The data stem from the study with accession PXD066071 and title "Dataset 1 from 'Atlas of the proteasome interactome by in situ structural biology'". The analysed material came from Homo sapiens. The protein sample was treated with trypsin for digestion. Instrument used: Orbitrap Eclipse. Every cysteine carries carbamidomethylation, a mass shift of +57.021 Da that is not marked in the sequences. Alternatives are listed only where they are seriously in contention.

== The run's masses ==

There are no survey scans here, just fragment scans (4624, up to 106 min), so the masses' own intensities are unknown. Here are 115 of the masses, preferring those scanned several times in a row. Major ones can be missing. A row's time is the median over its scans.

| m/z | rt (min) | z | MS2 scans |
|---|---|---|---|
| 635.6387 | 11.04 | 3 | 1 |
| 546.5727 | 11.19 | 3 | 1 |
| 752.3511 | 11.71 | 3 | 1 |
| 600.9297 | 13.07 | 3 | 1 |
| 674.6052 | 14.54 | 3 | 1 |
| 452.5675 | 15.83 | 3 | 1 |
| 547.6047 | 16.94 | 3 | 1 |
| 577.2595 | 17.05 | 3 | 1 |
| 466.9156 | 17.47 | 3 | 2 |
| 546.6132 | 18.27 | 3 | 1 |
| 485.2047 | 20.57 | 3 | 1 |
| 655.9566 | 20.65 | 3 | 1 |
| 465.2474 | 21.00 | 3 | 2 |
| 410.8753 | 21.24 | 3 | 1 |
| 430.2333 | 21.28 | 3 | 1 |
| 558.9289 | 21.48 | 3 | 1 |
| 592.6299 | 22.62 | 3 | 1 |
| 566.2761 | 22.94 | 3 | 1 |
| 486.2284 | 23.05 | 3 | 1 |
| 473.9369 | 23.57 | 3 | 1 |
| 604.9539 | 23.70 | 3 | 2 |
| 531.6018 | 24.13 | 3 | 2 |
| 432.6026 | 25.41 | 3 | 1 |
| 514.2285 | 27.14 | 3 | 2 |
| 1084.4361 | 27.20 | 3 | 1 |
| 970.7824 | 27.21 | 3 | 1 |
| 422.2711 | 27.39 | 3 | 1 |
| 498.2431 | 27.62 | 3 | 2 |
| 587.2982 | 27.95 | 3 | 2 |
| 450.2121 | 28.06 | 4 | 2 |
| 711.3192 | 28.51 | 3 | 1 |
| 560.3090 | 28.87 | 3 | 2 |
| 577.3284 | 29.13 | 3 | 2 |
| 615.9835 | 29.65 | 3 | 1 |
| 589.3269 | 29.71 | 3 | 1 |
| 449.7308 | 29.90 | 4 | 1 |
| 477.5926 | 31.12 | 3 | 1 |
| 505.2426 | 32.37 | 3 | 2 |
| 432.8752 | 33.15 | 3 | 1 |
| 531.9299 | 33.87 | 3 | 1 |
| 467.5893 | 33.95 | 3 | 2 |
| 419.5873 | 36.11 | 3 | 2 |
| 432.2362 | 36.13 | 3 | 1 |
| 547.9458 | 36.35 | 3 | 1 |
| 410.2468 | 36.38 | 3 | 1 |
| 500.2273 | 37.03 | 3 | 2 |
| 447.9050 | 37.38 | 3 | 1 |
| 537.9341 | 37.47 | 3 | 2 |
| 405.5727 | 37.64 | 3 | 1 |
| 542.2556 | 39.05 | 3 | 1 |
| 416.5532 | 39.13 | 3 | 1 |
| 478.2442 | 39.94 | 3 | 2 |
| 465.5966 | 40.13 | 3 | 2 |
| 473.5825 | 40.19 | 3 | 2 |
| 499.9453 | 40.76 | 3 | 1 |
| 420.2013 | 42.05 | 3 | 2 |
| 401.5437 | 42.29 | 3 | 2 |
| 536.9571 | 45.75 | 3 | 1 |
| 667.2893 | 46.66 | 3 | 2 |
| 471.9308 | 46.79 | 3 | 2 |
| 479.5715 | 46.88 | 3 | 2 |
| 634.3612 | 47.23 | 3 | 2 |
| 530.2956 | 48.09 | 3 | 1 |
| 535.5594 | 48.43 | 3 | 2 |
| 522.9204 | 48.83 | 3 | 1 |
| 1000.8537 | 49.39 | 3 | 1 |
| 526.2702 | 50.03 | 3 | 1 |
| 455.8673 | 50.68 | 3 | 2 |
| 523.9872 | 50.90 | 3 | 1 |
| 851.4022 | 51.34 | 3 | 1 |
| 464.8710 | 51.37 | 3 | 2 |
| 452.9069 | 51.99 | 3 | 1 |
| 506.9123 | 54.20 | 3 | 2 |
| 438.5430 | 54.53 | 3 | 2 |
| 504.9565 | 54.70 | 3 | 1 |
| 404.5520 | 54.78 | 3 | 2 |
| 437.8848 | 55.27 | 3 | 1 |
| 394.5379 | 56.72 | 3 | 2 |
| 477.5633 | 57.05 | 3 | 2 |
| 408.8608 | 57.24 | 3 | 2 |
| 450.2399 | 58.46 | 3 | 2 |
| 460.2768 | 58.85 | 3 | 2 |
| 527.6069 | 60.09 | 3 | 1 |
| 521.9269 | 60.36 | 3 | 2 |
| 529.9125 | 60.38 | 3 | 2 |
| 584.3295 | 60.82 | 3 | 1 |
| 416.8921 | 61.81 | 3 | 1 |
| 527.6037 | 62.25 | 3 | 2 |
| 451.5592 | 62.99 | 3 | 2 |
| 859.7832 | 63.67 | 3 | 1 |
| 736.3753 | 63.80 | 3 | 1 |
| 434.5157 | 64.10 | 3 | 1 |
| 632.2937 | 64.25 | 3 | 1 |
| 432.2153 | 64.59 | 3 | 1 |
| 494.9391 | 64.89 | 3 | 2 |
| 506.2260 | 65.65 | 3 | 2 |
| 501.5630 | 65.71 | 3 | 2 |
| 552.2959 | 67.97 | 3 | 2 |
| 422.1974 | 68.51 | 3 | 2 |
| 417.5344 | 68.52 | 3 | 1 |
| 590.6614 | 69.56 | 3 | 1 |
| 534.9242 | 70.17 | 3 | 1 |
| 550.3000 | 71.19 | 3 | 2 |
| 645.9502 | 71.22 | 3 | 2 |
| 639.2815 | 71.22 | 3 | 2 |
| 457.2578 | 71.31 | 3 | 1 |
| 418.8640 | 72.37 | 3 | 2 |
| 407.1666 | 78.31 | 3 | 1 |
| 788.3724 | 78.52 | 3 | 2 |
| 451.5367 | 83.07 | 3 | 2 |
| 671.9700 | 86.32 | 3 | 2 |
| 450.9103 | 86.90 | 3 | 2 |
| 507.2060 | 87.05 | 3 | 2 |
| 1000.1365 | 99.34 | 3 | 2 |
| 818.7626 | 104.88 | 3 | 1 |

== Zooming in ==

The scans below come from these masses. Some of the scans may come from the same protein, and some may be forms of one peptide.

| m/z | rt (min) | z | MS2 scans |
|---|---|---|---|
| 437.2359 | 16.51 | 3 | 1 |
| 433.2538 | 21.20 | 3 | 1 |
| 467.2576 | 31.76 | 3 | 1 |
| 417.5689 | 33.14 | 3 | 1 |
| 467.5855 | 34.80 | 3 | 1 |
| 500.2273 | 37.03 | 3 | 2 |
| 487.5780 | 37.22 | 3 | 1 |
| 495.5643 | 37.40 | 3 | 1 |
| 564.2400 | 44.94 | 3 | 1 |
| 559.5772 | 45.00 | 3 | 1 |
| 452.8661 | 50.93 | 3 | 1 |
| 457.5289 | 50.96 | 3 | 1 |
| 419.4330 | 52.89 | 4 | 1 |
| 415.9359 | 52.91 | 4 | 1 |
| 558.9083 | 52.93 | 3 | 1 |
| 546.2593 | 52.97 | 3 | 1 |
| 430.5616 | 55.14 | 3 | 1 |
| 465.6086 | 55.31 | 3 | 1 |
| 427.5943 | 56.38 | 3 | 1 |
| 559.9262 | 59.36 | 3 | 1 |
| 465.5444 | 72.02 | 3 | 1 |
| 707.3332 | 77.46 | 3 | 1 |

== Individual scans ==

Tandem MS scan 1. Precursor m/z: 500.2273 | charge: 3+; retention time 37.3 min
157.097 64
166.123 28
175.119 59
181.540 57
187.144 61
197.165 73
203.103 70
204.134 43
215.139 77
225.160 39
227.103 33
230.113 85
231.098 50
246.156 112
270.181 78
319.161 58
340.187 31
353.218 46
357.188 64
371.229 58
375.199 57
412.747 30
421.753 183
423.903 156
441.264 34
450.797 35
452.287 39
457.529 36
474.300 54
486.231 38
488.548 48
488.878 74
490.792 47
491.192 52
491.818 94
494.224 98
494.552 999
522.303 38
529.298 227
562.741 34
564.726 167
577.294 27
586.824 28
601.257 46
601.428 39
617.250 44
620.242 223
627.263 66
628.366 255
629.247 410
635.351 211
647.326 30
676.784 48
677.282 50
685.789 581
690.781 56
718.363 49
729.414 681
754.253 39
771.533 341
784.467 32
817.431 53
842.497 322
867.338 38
Peptide call: KIEFPMPNEEAR and a calcium ion in place of two protons (+37.947 Da), position not fixed by the fragments
ID confidence: 0.90
Source protein: 26S proteasome regulatory subunit 6A (PSMC3, P17980)
Ion assignments:
y1 175.119
b2-NH3 225.160
y2 246.156
b3-H2O 353.218
y3-H2O 357.188
b3 371.229
y3 375.199
y11 3+ 457.529
y8 2+ 491.192
precursor-H2O 3+ 494.224
precursor-NH3 3+ 494.552
b9 2+ 562.741
y9 2+ 564.726
y10-H2O 2+ 620.242
b10 2+ 627.263
y10 2+ 629.247
y11-H2O 2+ 676.784
y11-NH3 2+ 677.282
y11 2+ 685.789

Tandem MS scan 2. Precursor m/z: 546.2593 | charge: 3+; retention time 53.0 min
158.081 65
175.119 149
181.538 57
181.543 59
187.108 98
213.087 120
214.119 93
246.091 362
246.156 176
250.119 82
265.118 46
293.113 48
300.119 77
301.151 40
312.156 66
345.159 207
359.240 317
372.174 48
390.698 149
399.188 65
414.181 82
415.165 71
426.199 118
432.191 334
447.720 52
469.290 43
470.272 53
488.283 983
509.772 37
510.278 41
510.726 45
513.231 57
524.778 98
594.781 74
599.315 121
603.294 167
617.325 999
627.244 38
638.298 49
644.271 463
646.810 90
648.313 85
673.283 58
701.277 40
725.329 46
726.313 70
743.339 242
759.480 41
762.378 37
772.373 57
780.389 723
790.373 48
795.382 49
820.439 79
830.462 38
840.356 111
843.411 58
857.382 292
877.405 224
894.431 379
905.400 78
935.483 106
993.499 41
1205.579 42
Peptide call: MNVSPDVNYEELAR
ID confidence: 0.99
Source protein: 26S proteasome regulatory subunit 6A (PSMC3, P17980)
Ion assignments:
y1 175.119
internal-VS 187.108
internal-PD 213.087
internal-NV 214.119
b2 246.091
y2 246.156
internal-YE-CO 265.118
internal-YE 293.113
internal-SPD 300.119
internal-NVS 301.151
internal-PDV 312.156
b3 345.159
y3 359.240
internal-EEL 372.174
y6 2+ 390.698
internal-VSPD 399.188
b4-H2O 414.181
b4-NH3 415.165
internal-PDVN 426.199
b4 432.191
y7 2+ 447.720
y4-H2O 470.272
y4 488.283
y10-NH3 2+ 594.781
y5-H2O 599.315
y10 2+ 603.294
y5 617.325
b6-NH3 627.244
y11-NH3 2+ 638.298
b6 644.271
y11 2+ 646.810
b7-H2O 725.329
b7-NH3 726.313
b7 743.339
y6-H2O 762.378
y6 780.389
b8-NH3 840.356
b8 857.382
y7-NH3 877.405
y7 894.431
y8 993.499
y10 1205.579

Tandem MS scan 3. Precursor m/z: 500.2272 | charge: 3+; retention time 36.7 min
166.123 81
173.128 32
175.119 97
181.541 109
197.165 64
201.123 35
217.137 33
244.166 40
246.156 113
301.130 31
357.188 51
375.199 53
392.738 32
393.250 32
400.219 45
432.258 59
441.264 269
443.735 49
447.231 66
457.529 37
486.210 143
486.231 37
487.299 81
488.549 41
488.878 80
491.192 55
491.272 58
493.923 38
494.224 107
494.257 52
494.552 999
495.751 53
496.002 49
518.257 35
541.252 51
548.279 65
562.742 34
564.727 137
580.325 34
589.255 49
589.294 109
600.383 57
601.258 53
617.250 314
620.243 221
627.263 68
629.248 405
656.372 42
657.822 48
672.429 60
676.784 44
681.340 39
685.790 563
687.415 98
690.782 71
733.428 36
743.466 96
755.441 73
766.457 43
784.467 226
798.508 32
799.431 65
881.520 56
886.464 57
Same precursor as scan 1. The peaks in common include that scan's y1, y2, y3, y8 2+, y9 2+, y10 2+, y11 2+ and y11 3+.
Peptide call: KIEFPMPNEEAR, carrying a calcium ion in place of two protons (+37.947 Da) at an undetermined site
ID confidence: 0.90
Source protein: 26S proteasome regulatory subunit 6A (PSMC3, P17980)
Ion assignments:
y1 175.119
y2 246.156
y3-H2O 357.188
y3 375.199
y11 3+ 457.529
y8 2+ 491.192
precursor-H2O 3+ 494.224
precursor-NH3 3+ 494.552
b9 2+ 562.742
y9 2+ 564.727
y10-H2O 2+ 620.243
b10 2+ 627.263
y10 2+ 629.248
y11-H2O 2+ 676.784
y11 2+ 685.790

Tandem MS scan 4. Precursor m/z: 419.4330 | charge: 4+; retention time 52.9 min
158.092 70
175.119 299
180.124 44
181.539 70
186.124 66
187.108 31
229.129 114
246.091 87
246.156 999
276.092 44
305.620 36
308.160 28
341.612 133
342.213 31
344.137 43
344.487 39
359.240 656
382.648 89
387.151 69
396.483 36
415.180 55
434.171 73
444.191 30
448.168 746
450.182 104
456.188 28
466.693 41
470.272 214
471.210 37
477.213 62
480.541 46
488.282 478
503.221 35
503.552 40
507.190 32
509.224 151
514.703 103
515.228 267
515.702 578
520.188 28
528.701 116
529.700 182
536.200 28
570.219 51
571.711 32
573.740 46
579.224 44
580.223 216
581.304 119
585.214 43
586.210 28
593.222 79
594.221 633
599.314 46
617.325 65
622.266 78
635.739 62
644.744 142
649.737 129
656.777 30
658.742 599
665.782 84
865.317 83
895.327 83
Relative to scan 2, the neutral mass is about 37.95 Da heavier. The peaks in common include that scan's b2, y1, y2, y3, y4 and y5. Moved by the same mass, divided by the ion's charge: that scan's b8 to 895.327, y10 2+ to 622.266, y11 2+ to 665.782.
Peptide call: MNVSPDVNYEELAR + a calcium ion in place of two protons (+37.947 Da) (site open)
ID confidence: 0.90
Source protein: 26S proteasome regulatory subunit 6A (PSMC3, P17980)
Ion assignments:
y1-NH3 158.092
y1 175.119
y3 2+ 180.124
y2-NH3 229.129
b2 246.091
y2 246.156
y3-NH3 342.213
y3 359.240
precursor-NH3 4+ 415.180
y4-H2O 470.272
y4 488.282
internal-NYEE 536.200
y9 2+ 573.740
y5-H2O 599.314
y5 617.325
y10 2+ 622.266
y11-H2O 2+ 656.777
y11 2+ 665.782
b8 895.327

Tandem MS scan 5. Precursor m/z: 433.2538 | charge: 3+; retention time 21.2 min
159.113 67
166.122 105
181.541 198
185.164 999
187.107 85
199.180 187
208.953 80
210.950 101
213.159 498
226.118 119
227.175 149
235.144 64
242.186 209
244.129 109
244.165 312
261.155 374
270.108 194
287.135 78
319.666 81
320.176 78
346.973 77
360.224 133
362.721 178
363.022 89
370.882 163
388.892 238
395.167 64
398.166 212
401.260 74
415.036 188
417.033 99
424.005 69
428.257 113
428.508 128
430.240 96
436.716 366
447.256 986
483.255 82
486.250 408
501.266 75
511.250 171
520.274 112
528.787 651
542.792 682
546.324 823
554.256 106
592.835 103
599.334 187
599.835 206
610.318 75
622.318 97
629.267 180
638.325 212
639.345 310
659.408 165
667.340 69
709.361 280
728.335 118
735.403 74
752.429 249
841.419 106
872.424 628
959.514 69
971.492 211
Peptide call: LKPGDQLVSVNK
ID confidence: 0.99
Source protein: Syntaxin-binding protein 4 (STXBP4, Q6ZWJ1)
Ion assignments:
b2 242.186
y2-NH3 244.129
y2 261.155
internal-PGD 270.108
b6 2+ 320.176
y3 360.224
internal-PGDQ 398.166
y4 447.256
internal-PGDQL 511.250
y10-NH3 2+ 520.274
y10 2+ 528.787
y5 546.324
y11 2+ 592.835
internal-PGDQLV 610.318
b6-NH3 622.318
b6 639.345
y6 659.408
b7-NH3 735.403
b7 752.429
y9 959.514

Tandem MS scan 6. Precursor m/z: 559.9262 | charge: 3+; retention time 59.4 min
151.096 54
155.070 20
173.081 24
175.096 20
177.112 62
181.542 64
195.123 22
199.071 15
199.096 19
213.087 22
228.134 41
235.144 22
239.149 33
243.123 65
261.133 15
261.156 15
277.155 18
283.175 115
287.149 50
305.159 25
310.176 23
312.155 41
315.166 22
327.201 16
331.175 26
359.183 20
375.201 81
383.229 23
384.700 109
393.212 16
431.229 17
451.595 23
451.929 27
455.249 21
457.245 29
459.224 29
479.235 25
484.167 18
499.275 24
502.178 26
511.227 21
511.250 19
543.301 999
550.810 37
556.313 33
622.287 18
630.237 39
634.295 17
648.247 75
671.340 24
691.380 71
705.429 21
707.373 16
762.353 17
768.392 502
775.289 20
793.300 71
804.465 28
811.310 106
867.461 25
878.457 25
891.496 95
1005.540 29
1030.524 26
Peptide call: ESSSEQYVPDVFYK
ID confidence: 0.99
Source protein: Nuclear protein localization protein 4 homolog (NPLOC4, Q8TAT6)
Ion assignments:
b2-H2O 199.071
y2 310.176
internal-VPD 312.155
y6 2+ 384.700
y3 457.245
internal-PDVF 459.224
b5-H2O 502.178
y4 556.313
internal-PDVFY 622.287
b6-H2O 630.237
b6 648.247
y5 671.340
y6 768.392
b7-H2O 793.300
b7 811.310
y7 867.461
y8 1030.524

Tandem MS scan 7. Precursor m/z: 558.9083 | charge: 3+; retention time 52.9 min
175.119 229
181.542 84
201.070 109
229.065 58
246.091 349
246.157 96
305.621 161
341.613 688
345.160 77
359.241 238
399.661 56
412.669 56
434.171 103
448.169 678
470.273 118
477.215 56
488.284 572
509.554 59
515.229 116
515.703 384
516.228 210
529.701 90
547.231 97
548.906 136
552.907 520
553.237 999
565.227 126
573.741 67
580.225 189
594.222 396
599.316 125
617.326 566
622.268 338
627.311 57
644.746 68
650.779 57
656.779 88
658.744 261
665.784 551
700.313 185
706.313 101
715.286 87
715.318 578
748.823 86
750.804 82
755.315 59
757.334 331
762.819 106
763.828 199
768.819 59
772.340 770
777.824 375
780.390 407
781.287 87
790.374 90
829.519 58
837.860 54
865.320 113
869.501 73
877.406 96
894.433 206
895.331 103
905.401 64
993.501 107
Same neutral mass as scan 4, in a different charge state and at about the same time. The peaks in common include that scan's y1, y2, y3, y4, y5, y9 2+, y10 2+ and y11 2+.
Peptide call: MNVSPDVNYEELAR plus a calcium ion in place of two protons (+37.947 Da), site not determined
ID confidence: 0.90
Source protein: 26S proteasome regulatory subunit 6A (PSMC3, P17980)
Ion assignments:
y1 175.119
b2-NH3 229.065
b2 246.091
y2 246.157
b3 345.160
y3 359.241
y4-H2O 470.273
y12 3+ 477.215
y4 488.284
y13 3+ 515.229
precursor-H2O 3+ 552.907
precursor-NH3 3+ 553.237
y9-NH3 2+ 565.227
y9 2+ 573.741
y5-H2O 599.316
y5 617.326
y10 2+ 622.268
y11-H2O 2+ 656.779
y11 2+ 665.784
y12-H2O 2+ 706.313
y12 2+ 715.318
y13-NH3 2+ 763.828
y13 2+ 772.340
y6 780.390
b7 781.287
precursor 2+ 837.860
y7-NH3 877.406
y7 894.433
b8 895.331
y8 993.501

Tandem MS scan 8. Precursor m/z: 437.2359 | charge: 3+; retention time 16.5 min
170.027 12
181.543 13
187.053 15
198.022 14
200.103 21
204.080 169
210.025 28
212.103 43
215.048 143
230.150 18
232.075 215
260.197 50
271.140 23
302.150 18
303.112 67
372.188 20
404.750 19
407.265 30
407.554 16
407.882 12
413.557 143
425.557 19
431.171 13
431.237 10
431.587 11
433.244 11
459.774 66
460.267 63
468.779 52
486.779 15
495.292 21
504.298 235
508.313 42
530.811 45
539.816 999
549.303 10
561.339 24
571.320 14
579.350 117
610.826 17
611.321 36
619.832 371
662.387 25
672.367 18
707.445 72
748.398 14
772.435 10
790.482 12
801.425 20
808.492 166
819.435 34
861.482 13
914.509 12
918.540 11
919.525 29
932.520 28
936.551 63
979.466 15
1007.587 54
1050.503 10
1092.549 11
Peptide call: ACAAQTKATFLK
ID confidence: 0.99
Source protein: 26S proteasome regulatory subunit 6A (PSMC3, P17980)
Ion assignments:
internal-AQ 200.103
a2 204.080
internal-TK 230.150
b2 232.075
y2 260.197
internal-AAQ 271.140
b3 303.112
internal-AAQT 372.188
y7 2+ 404.750
y3 407.265
y11 3+ 413.557
internal-CAAQ 431.171
precursor-H2O 3+ 431.237
internal-ATFL 433.244
y8-H2O 2+ 459.774
y8-NH3 2+ 460.267
y8 2+ 468.779
y9-H2O 2+ 495.292
y9 2+ 504.298
y4 508.313
y10-H2O 2+ 530.811
y10 2+ 539.816
y5-H2O 561.339
y5 579.350
y11-H2O 2+ 610.826
y11-NH3 2+ 611.321
y11 2+ 619.832
y6 707.445
y7-H2O 790.482
y7 808.492
y8-H2O 918.540
y8-NH3 919.525
y8 936.551
y9 1007.587
b10 1050.503

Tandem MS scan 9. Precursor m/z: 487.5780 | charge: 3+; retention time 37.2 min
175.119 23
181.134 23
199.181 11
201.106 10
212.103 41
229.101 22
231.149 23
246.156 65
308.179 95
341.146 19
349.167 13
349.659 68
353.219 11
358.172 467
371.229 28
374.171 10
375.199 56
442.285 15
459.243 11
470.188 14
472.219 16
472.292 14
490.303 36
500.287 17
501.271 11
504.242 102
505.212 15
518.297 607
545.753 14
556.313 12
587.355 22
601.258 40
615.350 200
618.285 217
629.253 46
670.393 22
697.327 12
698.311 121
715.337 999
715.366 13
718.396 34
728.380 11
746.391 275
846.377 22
Relative to scan 3, the neutral mass is about 37.95 Da lighter. The peaks in common include scan 3's y1, y2 and y3. Moved by the same mass, divided by the ion's charge: that scan's y8 2+ to 472.219, y9 2+ to 545.753.
Peptide call: KIEFPMPNEEAR
ID confidence: 0.99
Source protein: 26S proteasome regulatory subunit 6A (PSMC3, P17980)
Ion assignments:
y1 175.119
internal-PM-CO 201.106
internal-PN 212.103
internal-PM 229.101
y2 246.156
b5 2+ 308.179
internal-PNE 341.146
y6-H2O 2+ 349.167
y6-NH3 2+ 349.659
b3-H2O 353.219
y6 2+ 358.172
b3 371.229
internal-EFP 374.171
y3 375.199
internal-PNEE 470.188
y8 2+ 472.219
a4 490.303
b4-H2O 500.287
b4-NH3 501.271
y4 504.242
internal-EFPM 505.212
b4 518.297
y9 2+ 545.753
a5 587.355
y5-NH3 601.258
b5 615.350
y5 618.285
y6-H2O 697.327
y6-NH3 698.311
y6 715.337
a6 718.396
b6-H2O 728.380
b6 746.391
y7 846.377

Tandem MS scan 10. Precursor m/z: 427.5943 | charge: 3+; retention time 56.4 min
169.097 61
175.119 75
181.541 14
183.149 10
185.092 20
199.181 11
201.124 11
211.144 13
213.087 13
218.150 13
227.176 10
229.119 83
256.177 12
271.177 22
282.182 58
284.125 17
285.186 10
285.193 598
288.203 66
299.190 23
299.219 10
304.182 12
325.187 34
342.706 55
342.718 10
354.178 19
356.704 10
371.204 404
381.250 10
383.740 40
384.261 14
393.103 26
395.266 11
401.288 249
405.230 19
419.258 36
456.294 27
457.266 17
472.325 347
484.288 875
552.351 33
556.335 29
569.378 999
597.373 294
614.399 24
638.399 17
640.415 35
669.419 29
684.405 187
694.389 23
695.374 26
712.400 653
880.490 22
Peptide call: RVDILDPALLR
ID confidence: 0.99
Source protein: 26S proteasome regulatory subunit 6A (PSMC3, P17980)
Ion assignments:
internal-PA 169.097
y1 175.119
internal-DP-CO 185.092
internal-IL-CO 199.181
internal-DI-CO 201.124
internal-DP 213.087
internal-IL 227.176
internal-DI 229.119
b2 256.177
y2-NH3 271.177
internal-PAL 282.182
internal-DPA 284.125
y5 2+ 285.193
y2 288.203
b5 2+ 299.190
y6 2+ 342.706
b3-NH3 354.178
b6 2+ 356.704
b3 371.204
y3-NH3 384.261
internal-PALL 395.266
y3 401.288
b7 2+ 405.230
a4 456.294
y4 472.325
b4 484.288
y5-NH3 552.351
y5 569.378
b5 597.373
y6 684.405
b6-H2O 694.389
b6-NH3 695.374
b6 712.400
b8 880.490

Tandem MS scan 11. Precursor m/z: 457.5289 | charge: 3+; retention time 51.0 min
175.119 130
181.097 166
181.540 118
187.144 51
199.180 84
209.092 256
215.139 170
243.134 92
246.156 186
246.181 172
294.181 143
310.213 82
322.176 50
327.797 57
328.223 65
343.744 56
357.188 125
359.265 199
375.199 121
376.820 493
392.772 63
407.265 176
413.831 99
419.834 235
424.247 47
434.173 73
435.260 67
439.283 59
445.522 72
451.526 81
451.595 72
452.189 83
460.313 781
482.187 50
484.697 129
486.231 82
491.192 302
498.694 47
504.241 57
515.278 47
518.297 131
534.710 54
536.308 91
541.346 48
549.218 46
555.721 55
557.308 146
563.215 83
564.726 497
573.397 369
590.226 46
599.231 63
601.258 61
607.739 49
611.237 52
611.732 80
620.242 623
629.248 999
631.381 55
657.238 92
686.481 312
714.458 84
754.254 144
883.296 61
Relative to scan 3, the neutral mass is about 128.09 Da lighter. The peaks in common include scan 3's y1, y2, y3, y8 2+, y9 2+ and y10 2+.
Peptide call: IEFPMPNEEAR, carrying a calcium ion in place of two protons (+37.947 Da) at an undetermined site
ID confidence: 0.90
Source protein: 26S proteasome regulatory subunit 6A (PSMC3, P17980)
Ion assignments:
y1 175.119
a2 215.139
b2 243.134
y2 246.156
y8 3+ 327.797
y3-H2O 357.188
y3 375.199
y9 3+ 376.820
y10 3+ 419.834
precursor-H2O 3+ 451.526
y8-H2O 2+ 482.187
y8 2+ 491.192
y9-H2O 2+ 555.721
y9 2+ 564.726
y10-H2O 2+ 620.242
y10 2+ 629.248

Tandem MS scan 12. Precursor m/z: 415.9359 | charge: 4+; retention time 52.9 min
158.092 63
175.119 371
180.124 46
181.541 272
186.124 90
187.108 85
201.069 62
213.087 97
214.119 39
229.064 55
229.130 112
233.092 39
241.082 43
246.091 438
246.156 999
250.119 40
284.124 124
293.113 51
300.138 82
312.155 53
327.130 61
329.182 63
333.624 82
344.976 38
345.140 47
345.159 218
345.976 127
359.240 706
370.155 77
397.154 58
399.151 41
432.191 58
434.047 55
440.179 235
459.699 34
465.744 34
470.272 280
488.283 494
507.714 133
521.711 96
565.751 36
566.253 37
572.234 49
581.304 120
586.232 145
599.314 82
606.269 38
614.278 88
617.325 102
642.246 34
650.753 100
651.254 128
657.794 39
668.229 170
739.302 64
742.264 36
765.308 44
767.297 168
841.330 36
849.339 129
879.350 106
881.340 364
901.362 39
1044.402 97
Compared with scan 2, this peptide measures about 23.96 Da heavier. Shared peaks include that scan's b2, b3, b4, y1, y2, y3, y4 and y5. Moved by the same mass: scan 2's b6 to 668.229, b7 to 767.297, b8 to 881.340.
Peptide call: MNVSPDVNYEELAR with an aluminium ion in place of three protons (+23.958 Da); the site is not settled
ID confidence: 0.90
Source protein: 26S proteasome regulatory subunit 6A (PSMC3, P17980)
Ion assignments:
y1-NH3 158.092
y1 175.119
y3 2+ 180.124
internal-NV-CO 186.124
internal-VS 187.108
internal-NV 214.119
b2-NH3 229.064
y2-NH3 229.130
b2 246.091
y2 246.156
internal-YE 293.113
b3 345.159
y3 359.240
b4 432.191
y4-H2O 470.272
y4 488.283
y5-H2O 599.314
y10-H2O 2+ 606.269
y5 617.325
b6 668.229
a7 739.302
internal-PD[Cation:Al]VNYE 742.264
b7 767.297
b8 881.340
b9 1044.402

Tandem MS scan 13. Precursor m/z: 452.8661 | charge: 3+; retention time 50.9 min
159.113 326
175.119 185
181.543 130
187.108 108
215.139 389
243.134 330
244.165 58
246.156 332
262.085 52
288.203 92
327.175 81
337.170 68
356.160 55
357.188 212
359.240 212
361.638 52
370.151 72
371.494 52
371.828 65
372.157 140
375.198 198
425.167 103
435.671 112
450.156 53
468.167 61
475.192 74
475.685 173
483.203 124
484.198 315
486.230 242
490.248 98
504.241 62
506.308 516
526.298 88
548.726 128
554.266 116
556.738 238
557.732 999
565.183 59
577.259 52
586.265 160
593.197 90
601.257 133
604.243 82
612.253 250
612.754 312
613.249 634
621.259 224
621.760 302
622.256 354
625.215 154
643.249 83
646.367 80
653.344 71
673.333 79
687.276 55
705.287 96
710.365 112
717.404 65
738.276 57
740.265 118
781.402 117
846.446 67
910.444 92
Against scan 11, this peptide measures about 13.99 Da lighter. The peaks in common include that scan's b2, y1, y2 and y3. Moved by the same mass, divided by the ion's charge: that scan's y8 2+ to 484.198, y9 2+ to 557.732, y9 3+ to 372.157, y10 2+ to 622.256.
Peptide call: IEFPMPNEEAR and an aluminium ion in place of three protons (+23.958 Da), position not fixed by the fragments
ID confidence: 0.90
Source protein: 26S proteasome regulatory subunit 6A (PSMC3, P17980)
Ion assignments:
y1 175.119
a2 215.139
b2 243.134
y2 246.156
y3-H2O 357.188
y6-NH3 2+ 361.638
y6 2+ 370.151
y9 3+ 372.157
y3 375.198
y7 2+ 435.671
y8-H2O 2+ 475.192
y8-NH3 2+ 475.685
y8 2+ 484.198
y9-H2O 2+ 548.726
y9 2+ 557.732
internal-PNE[Cation:Al]EA 565.183
internal-PMPNE[Cation:Al] 593.197
y10-H2O 2+ 613.249
y10 2+ 622.256
y5-NH3 625.215

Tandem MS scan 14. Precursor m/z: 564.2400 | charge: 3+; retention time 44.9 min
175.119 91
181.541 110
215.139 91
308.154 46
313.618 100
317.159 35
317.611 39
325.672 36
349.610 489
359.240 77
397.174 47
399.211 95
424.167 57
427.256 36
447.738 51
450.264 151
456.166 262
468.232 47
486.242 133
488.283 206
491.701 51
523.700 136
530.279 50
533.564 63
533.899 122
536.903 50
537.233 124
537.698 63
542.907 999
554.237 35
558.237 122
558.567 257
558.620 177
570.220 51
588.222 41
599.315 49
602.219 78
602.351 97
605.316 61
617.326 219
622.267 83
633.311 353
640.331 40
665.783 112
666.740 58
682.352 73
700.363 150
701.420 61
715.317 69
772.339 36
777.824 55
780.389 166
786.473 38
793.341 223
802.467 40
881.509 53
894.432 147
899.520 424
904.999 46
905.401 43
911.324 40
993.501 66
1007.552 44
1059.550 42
Compared with scan 7, this peptide measures about 16.00 Da heavier. Recurring here: that scan's y5, y6, y7, y8, y10 2+, y11 2+, y12 2+ and y13 2+. Shifted by that mass: scan 7's b8 to 911.324.
Peptide call: M[Oxidation]NVSPDVNYEELAR with a calcium ion in place of two protons (+37.947 Da); the site is not settled
ID confidence: 0.90
Source protein: 26S proteasome regulatory subunit 6A (PSMC3, P17980)
Ion assignments:
y1 175.119
y3 359.240
y4 488.283
precursor-CH4SO 3+ 542.907
precursor-H2O 3+ 558.237
precursor-NH3 3+ 558.567
y5-H2O 599.315
y5 617.326
y10 2+ 622.267
y11 2+ 665.783
y12 2+ 715.317
y13 2+ 772.339
y6 780.389
y7 894.432
b8 911.324
y8 993.501

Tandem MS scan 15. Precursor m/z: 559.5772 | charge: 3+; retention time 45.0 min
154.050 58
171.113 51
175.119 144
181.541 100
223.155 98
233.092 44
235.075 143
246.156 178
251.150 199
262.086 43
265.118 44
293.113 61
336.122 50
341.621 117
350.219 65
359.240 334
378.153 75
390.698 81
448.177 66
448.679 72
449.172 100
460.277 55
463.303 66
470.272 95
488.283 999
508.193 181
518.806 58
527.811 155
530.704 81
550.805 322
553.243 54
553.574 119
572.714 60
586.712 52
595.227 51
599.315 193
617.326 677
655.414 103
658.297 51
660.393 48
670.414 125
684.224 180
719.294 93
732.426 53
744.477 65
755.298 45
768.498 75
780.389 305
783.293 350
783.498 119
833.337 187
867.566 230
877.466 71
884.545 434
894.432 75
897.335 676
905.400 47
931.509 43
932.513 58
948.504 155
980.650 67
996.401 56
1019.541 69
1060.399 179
Against scan 12, this peptide measures about 16.00 Da heavier. Recurring here: scan 12's y1, y2, y3, y4 and y5. Moved by the same mass: scan 12's b2 to 262.086, b6 to 684.224, b7 to 783.293, b8 to 897.335, b9 to 1060.399.
Peptide call: M[Oxidation]NVSPDVNYEELAR + an aluminium ion in place of three protons (+23.958 Da) (site open)
ID confidence: 0.90
Source protein: 26S proteasome regulatory subunit 6A (PSMC3, P17980)
Ion assignments:
y1 175.119
y2 246.156
b2 262.086
internal-YE-CO 265.118
internal-YE 293.113
y3 359.240
y6 2+ 390.698
y4-H2O 470.272
y4 488.283
precursor-H2O 3+ 553.574
y5-H2O 599.315
y5 617.326
b6 684.224
b7-CH4SO 719.294
a7 755.298
y6 780.389
b7 783.293
b8-CH4SO 833.337
y7 894.432
b8 897.335
b9-CH4SO 996.401
b9 1060.399

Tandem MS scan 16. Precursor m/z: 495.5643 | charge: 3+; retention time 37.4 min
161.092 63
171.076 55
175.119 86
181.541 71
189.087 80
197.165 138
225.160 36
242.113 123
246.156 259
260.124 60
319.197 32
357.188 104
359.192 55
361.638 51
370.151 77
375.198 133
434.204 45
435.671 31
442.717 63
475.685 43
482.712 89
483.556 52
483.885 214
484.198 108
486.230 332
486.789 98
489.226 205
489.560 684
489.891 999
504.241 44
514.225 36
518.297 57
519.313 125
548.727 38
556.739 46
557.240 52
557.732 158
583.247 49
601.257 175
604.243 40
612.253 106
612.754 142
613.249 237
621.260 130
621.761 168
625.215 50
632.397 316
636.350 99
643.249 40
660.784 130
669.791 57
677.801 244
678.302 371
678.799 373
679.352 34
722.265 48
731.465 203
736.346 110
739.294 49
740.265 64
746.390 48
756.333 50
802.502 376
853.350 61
Peptide call: no reliable match

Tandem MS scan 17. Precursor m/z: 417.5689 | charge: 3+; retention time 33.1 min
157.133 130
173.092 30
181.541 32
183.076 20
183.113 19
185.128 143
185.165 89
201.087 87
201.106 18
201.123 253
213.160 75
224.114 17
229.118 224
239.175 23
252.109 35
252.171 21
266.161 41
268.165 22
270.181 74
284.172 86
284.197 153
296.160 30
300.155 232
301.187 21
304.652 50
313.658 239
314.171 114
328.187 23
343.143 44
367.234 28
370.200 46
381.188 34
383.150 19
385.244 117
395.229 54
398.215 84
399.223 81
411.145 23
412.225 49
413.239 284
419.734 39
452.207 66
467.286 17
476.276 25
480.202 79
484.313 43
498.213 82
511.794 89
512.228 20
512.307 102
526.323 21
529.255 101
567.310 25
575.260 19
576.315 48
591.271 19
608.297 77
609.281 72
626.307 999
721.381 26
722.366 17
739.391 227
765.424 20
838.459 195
Peptide call: VEAIVLPMNHK
ID confidence: 0.99
Source protein: 26S proteasome regulatory subunit 6A (PSMC3, P17980)
Ion assignments:
internal-AI-CO 157.133
internal-EA-CO 173.092
internal-EA-H2O 183.076
internal-AI 185.128
internal-IV-CO 185.165
internal-EA 201.087
a2 201.123
internal-IV 213.160
internal-NH-CO 224.114
b2 229.118
internal-NH 252.109
y2-H2O 266.161
y2 284.172
internal-AIV 284.197
internal-EAI-H2O 296.160
b3 300.155
y5 2+ 313.658
internal-EAI 314.171
internal-PMN 343.143
y6 2+ 370.200
y3-NH3 381.188
internal-MNH 383.150
a4 385.244
b4-H2O 395.229
y3 398.215
b4 413.239
y7 2+ 419.734
y8 2+ 476.276
internal-PMNH 480.202
a5 484.313
y9 2+ 511.794
y4-NH3 512.228
b5 512.307
y4 529.255
y10-H2O 2+ 567.310
y10 2+ 576.315
y5-NH3 609.281
y5 626.307
y6-NH3 722.366
y6 739.391
y7 838.459

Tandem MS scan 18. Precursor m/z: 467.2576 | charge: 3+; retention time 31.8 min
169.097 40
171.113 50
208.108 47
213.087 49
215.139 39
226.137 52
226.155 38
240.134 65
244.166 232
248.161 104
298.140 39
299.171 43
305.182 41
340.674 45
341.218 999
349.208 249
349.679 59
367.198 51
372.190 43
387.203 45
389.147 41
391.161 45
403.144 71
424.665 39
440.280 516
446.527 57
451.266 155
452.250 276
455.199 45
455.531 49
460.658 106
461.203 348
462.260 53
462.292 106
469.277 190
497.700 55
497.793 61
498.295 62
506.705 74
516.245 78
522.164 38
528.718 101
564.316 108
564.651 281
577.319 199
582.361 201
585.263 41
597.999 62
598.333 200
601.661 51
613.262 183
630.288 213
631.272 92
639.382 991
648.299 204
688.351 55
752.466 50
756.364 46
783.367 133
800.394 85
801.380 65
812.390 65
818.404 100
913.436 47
Peptide call: EKFENLGIQPPK
ID confidence: 0.99
Source protein: 26S proteasome regulatory subunit 6A (PSMC3, P17980)
Ion assignments:
y3 2+ 171.113
y2-H2O 226.155
b2-H2O 240.134
y2 244.166
internal-GIQ 299.171
y3 341.218
b6-H2O 2+ 372.190
b3-H2O 387.203
internal-FEN 391.161
y4-H2O 451.266
y4-NH3 452.250
y4 469.277
b4-H2O 516.245
y5 582.361
b5-H2O 630.288
b5-NH3 631.272
y6 639.382
b5 648.299
y7 752.466
b7-H2O 800.394
b7-NH3 801.380
b7 818.404

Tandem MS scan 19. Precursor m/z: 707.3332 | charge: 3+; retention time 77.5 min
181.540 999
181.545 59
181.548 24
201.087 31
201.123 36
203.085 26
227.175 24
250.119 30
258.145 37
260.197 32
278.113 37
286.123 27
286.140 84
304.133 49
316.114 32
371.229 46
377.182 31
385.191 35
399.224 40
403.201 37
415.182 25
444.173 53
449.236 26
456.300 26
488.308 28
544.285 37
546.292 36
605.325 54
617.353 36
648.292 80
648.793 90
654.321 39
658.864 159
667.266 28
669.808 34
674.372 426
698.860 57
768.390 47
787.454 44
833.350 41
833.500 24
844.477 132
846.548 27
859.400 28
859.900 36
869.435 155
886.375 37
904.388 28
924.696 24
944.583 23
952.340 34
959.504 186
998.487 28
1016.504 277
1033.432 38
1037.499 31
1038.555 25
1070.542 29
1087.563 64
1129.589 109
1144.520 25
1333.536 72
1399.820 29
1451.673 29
Peptide call: MATVWDEAEQDGIGEEVLK
ID confidence: 0.99
Source protein: 26S proteasome regulatory subunit 6A (PSMC3, P17980)
Ion assignments:
b2 203.085
y2 260.197
b3-H2O 286.123
internal-DGI 286.140
b3 304.133
internal-DEA 316.114
b4-H2O 385.191
b4 403.201
internal-GEEV 415.182
internal-AEQD 444.173
y4 488.308
y10 2+ 544.285
y5 617.353
y6 674.372
y7 787.454
b7 833.350
y8 844.477
y15 2+ 859.400
y15 2+ iso1 859.900
b8-H2O 886.375
b8 904.388
y9 959.504
b9 1033.432
y10-NH3 1070.542
y10 1087.563
b12 1333.536

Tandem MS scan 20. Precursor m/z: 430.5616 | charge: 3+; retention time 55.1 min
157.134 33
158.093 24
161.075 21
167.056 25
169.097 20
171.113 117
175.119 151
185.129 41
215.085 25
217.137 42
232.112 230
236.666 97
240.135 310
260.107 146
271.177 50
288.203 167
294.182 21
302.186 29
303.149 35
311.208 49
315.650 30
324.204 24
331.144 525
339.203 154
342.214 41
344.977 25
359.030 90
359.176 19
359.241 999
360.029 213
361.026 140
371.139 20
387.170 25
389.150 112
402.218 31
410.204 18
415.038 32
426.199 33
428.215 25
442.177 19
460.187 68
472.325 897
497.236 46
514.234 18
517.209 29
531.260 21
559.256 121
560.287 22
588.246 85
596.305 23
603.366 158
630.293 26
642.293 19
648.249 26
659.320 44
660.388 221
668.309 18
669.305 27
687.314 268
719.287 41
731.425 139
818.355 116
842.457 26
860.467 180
Peptide call: AVCVEAGMIALR
ID confidence: 0.99
Source protein: 26S proteasome regulatory subunit 6A (PSMC3, P17980)
Ion assignments:
internal-IA-CO 157.134
y1-NH3 158.093
b2 171.113
y1 175.119
internal-IA 185.129
internal-VC-CO 232.112
y4 2+ 236.666
internal-VC 260.107
y2-NH3 271.177
y2 288.203
y5 2+ 302.186
a3 303.149
b3 331.144
y3-NH3 342.214
internal-VCV 359.176
y3 359.241
internal-CVE-H2O 371.139
internal-CVE 389.150
internal-CVEA 460.187
y4 472.325
a5 531.260
b5 559.256
y10 2+ 560.287
y5 603.366
b6 630.293
a7 659.320
y6 660.388
b7-H2O 669.305
b7 687.314
y7 731.425
b8 818.355
y8-H2O 842.457
y8 860.467

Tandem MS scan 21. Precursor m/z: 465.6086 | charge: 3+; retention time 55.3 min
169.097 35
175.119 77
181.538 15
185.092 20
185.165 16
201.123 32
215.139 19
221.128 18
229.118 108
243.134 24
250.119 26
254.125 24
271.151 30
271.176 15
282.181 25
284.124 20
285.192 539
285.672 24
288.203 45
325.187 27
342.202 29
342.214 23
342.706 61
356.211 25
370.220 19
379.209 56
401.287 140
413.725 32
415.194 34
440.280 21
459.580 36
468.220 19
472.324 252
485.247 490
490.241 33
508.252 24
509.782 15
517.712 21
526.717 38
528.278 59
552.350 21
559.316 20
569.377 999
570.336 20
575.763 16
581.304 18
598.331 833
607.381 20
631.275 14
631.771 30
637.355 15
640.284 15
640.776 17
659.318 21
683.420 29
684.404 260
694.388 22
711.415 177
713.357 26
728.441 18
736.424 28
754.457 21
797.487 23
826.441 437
Against scan 10, the neutral mass is about 114.04 Da heavier. Recurring here: scan 10's y1, y2, y3, y4, y5, y5 2+, y6 and y6 2+. Moved by the same mass, divided by the ion's charge: that scan's b2 to 370.220 (b3 here), b3 to 485.247 (b4 here), b4 to 598.331 (b5 here), b5 to 711.415 (b6 here), b5 2+ to 356.211 (b6 2+ here).
Peptide call: NRVDILDPALLR
ID confidence: 0.99
Source protein: 26S proteasome regulatory subunit 6A (PSMC3, P17980)
Ion assignments:
internal-PA 169.097
y1 175.119
internal-DI-CO 201.123
internal-DI 229.118
b2-NH3 254.125
b2 271.151
y2-NH3 271.176
internal-PAL 282.181
internal-DPA 284.124
y5 2+ 285.192
y2 288.203
internal-DIL 342.202
y6 2+ 342.706
b6 2+ 356.211
b3 370.220
y3 401.287
b7 2+ 413.725
b4-NH3 468.220
y4 472.324
b4 485.247
y5-NH3 552.350
y5 569.377
a5 570.336
b5-NH3 581.304
b5 598.331
a6 683.420
y6 684.404
b6-NH3 694.388
b6 711.415
y7 797.487
b7 826.441

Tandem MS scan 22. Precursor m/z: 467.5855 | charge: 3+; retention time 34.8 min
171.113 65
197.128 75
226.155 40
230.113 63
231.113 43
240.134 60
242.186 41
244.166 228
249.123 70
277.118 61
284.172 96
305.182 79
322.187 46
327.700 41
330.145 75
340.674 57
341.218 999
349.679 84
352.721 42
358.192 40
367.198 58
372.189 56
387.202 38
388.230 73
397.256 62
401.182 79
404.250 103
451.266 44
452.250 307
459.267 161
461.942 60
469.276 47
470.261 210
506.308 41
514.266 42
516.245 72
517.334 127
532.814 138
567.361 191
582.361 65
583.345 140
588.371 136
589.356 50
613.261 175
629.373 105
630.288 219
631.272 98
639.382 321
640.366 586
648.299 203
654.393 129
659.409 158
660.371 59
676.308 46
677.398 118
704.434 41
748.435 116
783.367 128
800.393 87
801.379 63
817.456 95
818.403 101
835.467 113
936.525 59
Against scan 18, the neutral mass is about 0.98 Da heavier. The peaks in common include that scan's b5, b7, y2, y3 and y3 2+. Shifted by that mass: that scan's y4 to 470.261, y5 to 583.345, y6 to 640.366.
Peptide call: EKFENLGIQ[Deamidated]PPK
ID confidence: 0.95
Source protein: 26S proteasome regulatory subunit 6A (PSMC3, P17980)
Ion assignments:
y3 2+ 171.113
y2-H2O 226.155
b2-H2O 240.134
y2 244.166
internal-FE-CO 249.123
internal-FE 277.118
y3 341.218
b6-H2O 2+ 372.189
b3-H2O 387.202
y4-H2O 452.250
y4 470.261
b4-H2O 516.245
y5 583.345
b5-H2O 630.288
b5-NH3 631.272
y6 640.366
b5 648.299
b7-H2O 800.393
b7-NH3 801.379
b7 818.403

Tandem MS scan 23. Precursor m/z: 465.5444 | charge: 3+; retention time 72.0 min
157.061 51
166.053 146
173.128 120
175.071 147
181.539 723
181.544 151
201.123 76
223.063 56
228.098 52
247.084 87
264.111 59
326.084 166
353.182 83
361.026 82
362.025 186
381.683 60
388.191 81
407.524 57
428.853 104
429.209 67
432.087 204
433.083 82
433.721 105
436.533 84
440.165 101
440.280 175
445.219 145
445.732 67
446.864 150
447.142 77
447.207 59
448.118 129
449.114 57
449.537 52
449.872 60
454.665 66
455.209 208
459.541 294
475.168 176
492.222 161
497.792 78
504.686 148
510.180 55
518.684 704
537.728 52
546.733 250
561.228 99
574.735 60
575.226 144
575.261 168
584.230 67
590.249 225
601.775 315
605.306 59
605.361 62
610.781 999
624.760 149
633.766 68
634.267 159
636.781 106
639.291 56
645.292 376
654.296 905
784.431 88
Peptide call: unassigned

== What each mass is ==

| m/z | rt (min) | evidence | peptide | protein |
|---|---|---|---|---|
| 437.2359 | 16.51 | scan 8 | ACAAQTKATFLK | PSMC3 |
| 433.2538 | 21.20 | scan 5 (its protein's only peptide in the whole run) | LKPGDQLVSVNK | STXBP4 (rests on one peptide) |
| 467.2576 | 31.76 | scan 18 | EKFENLGIQPPK | PSMC3 |
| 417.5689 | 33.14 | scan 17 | VEAIVLPMNHK | PSMC3 |
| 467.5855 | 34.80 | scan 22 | EKFENLGIQ[Deamidated]PPK | PSMC3 |
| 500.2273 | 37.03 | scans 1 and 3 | KIEFPMPNEEAR, carrying a calcium ion in place of two protons (+37.947 Da) at an undetermined site | PSMC3 |
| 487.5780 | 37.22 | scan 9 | KIEFPMPNEEAR | PSMC3 |
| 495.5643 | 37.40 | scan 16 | unknown | - |
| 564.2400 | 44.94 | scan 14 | M[Oxidation]NVSPDVNYEELAR and a calcium ion in place of two protons (+37.947 Da), position not fixed by the fragments | PSMC3 |
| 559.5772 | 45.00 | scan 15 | M[Oxidation]NVSPDVNYEELAR plus an aluminium ion in place of three protons (+23.958 Da), site not determined | PSMC3 |
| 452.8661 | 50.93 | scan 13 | IEFPMPNEEAR, carrying an aluminium ion in place of three protons (+23.958 Da) at an undetermined site | PSMC3 |
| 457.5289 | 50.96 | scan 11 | IEFPMPNEEAR + a calcium ion in place of two protons (+37.947 Da) (site open) | PSMC3 |
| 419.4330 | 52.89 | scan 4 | MNVSPDVNYEELAR and a calcium ion in place of two protons (+37.947 Da), position not fixed by the fragments | PSMC3 |
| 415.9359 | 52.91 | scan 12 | MNVSPDVNYEELAR and an aluminium ion in place of three protons (+23.958 Da), position not fixed by the fragments | PSMC3 |
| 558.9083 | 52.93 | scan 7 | MNVSPDVNYEELAR plus a calcium ion in place of two protons (+37.947 Da), site not determined | PSMC3 |
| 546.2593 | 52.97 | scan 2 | MNVSPDVNYEELAR | PSMC3 |
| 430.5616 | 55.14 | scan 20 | AVCVEAGMIALR | PSMC3 |
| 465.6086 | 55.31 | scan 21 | NRVDILDPALLR | PSMC3 |
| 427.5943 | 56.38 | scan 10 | RVDILDPALLR | PSMC3 |
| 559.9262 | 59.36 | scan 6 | ESSSEQYVPDVFYK | NPLOC4 |
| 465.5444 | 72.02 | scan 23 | unknown | - |
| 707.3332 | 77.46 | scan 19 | MATVWDEAEQDGIGEEVLK | PSMC3 |

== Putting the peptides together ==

- Scans 1, 2, 3, 4, 7, 8, 9, 10, 11, 12, 13, 14, 15, 17, 18, 19, 20, 21 and 22: 10 peptides of 26S proteasome regulatory subunit 6A (PSMC3, P17980). These scans cover residues 17-35, 199-221, 239-250, 333-344, 351-362, 373-386 and 398-409 of its 439 residues.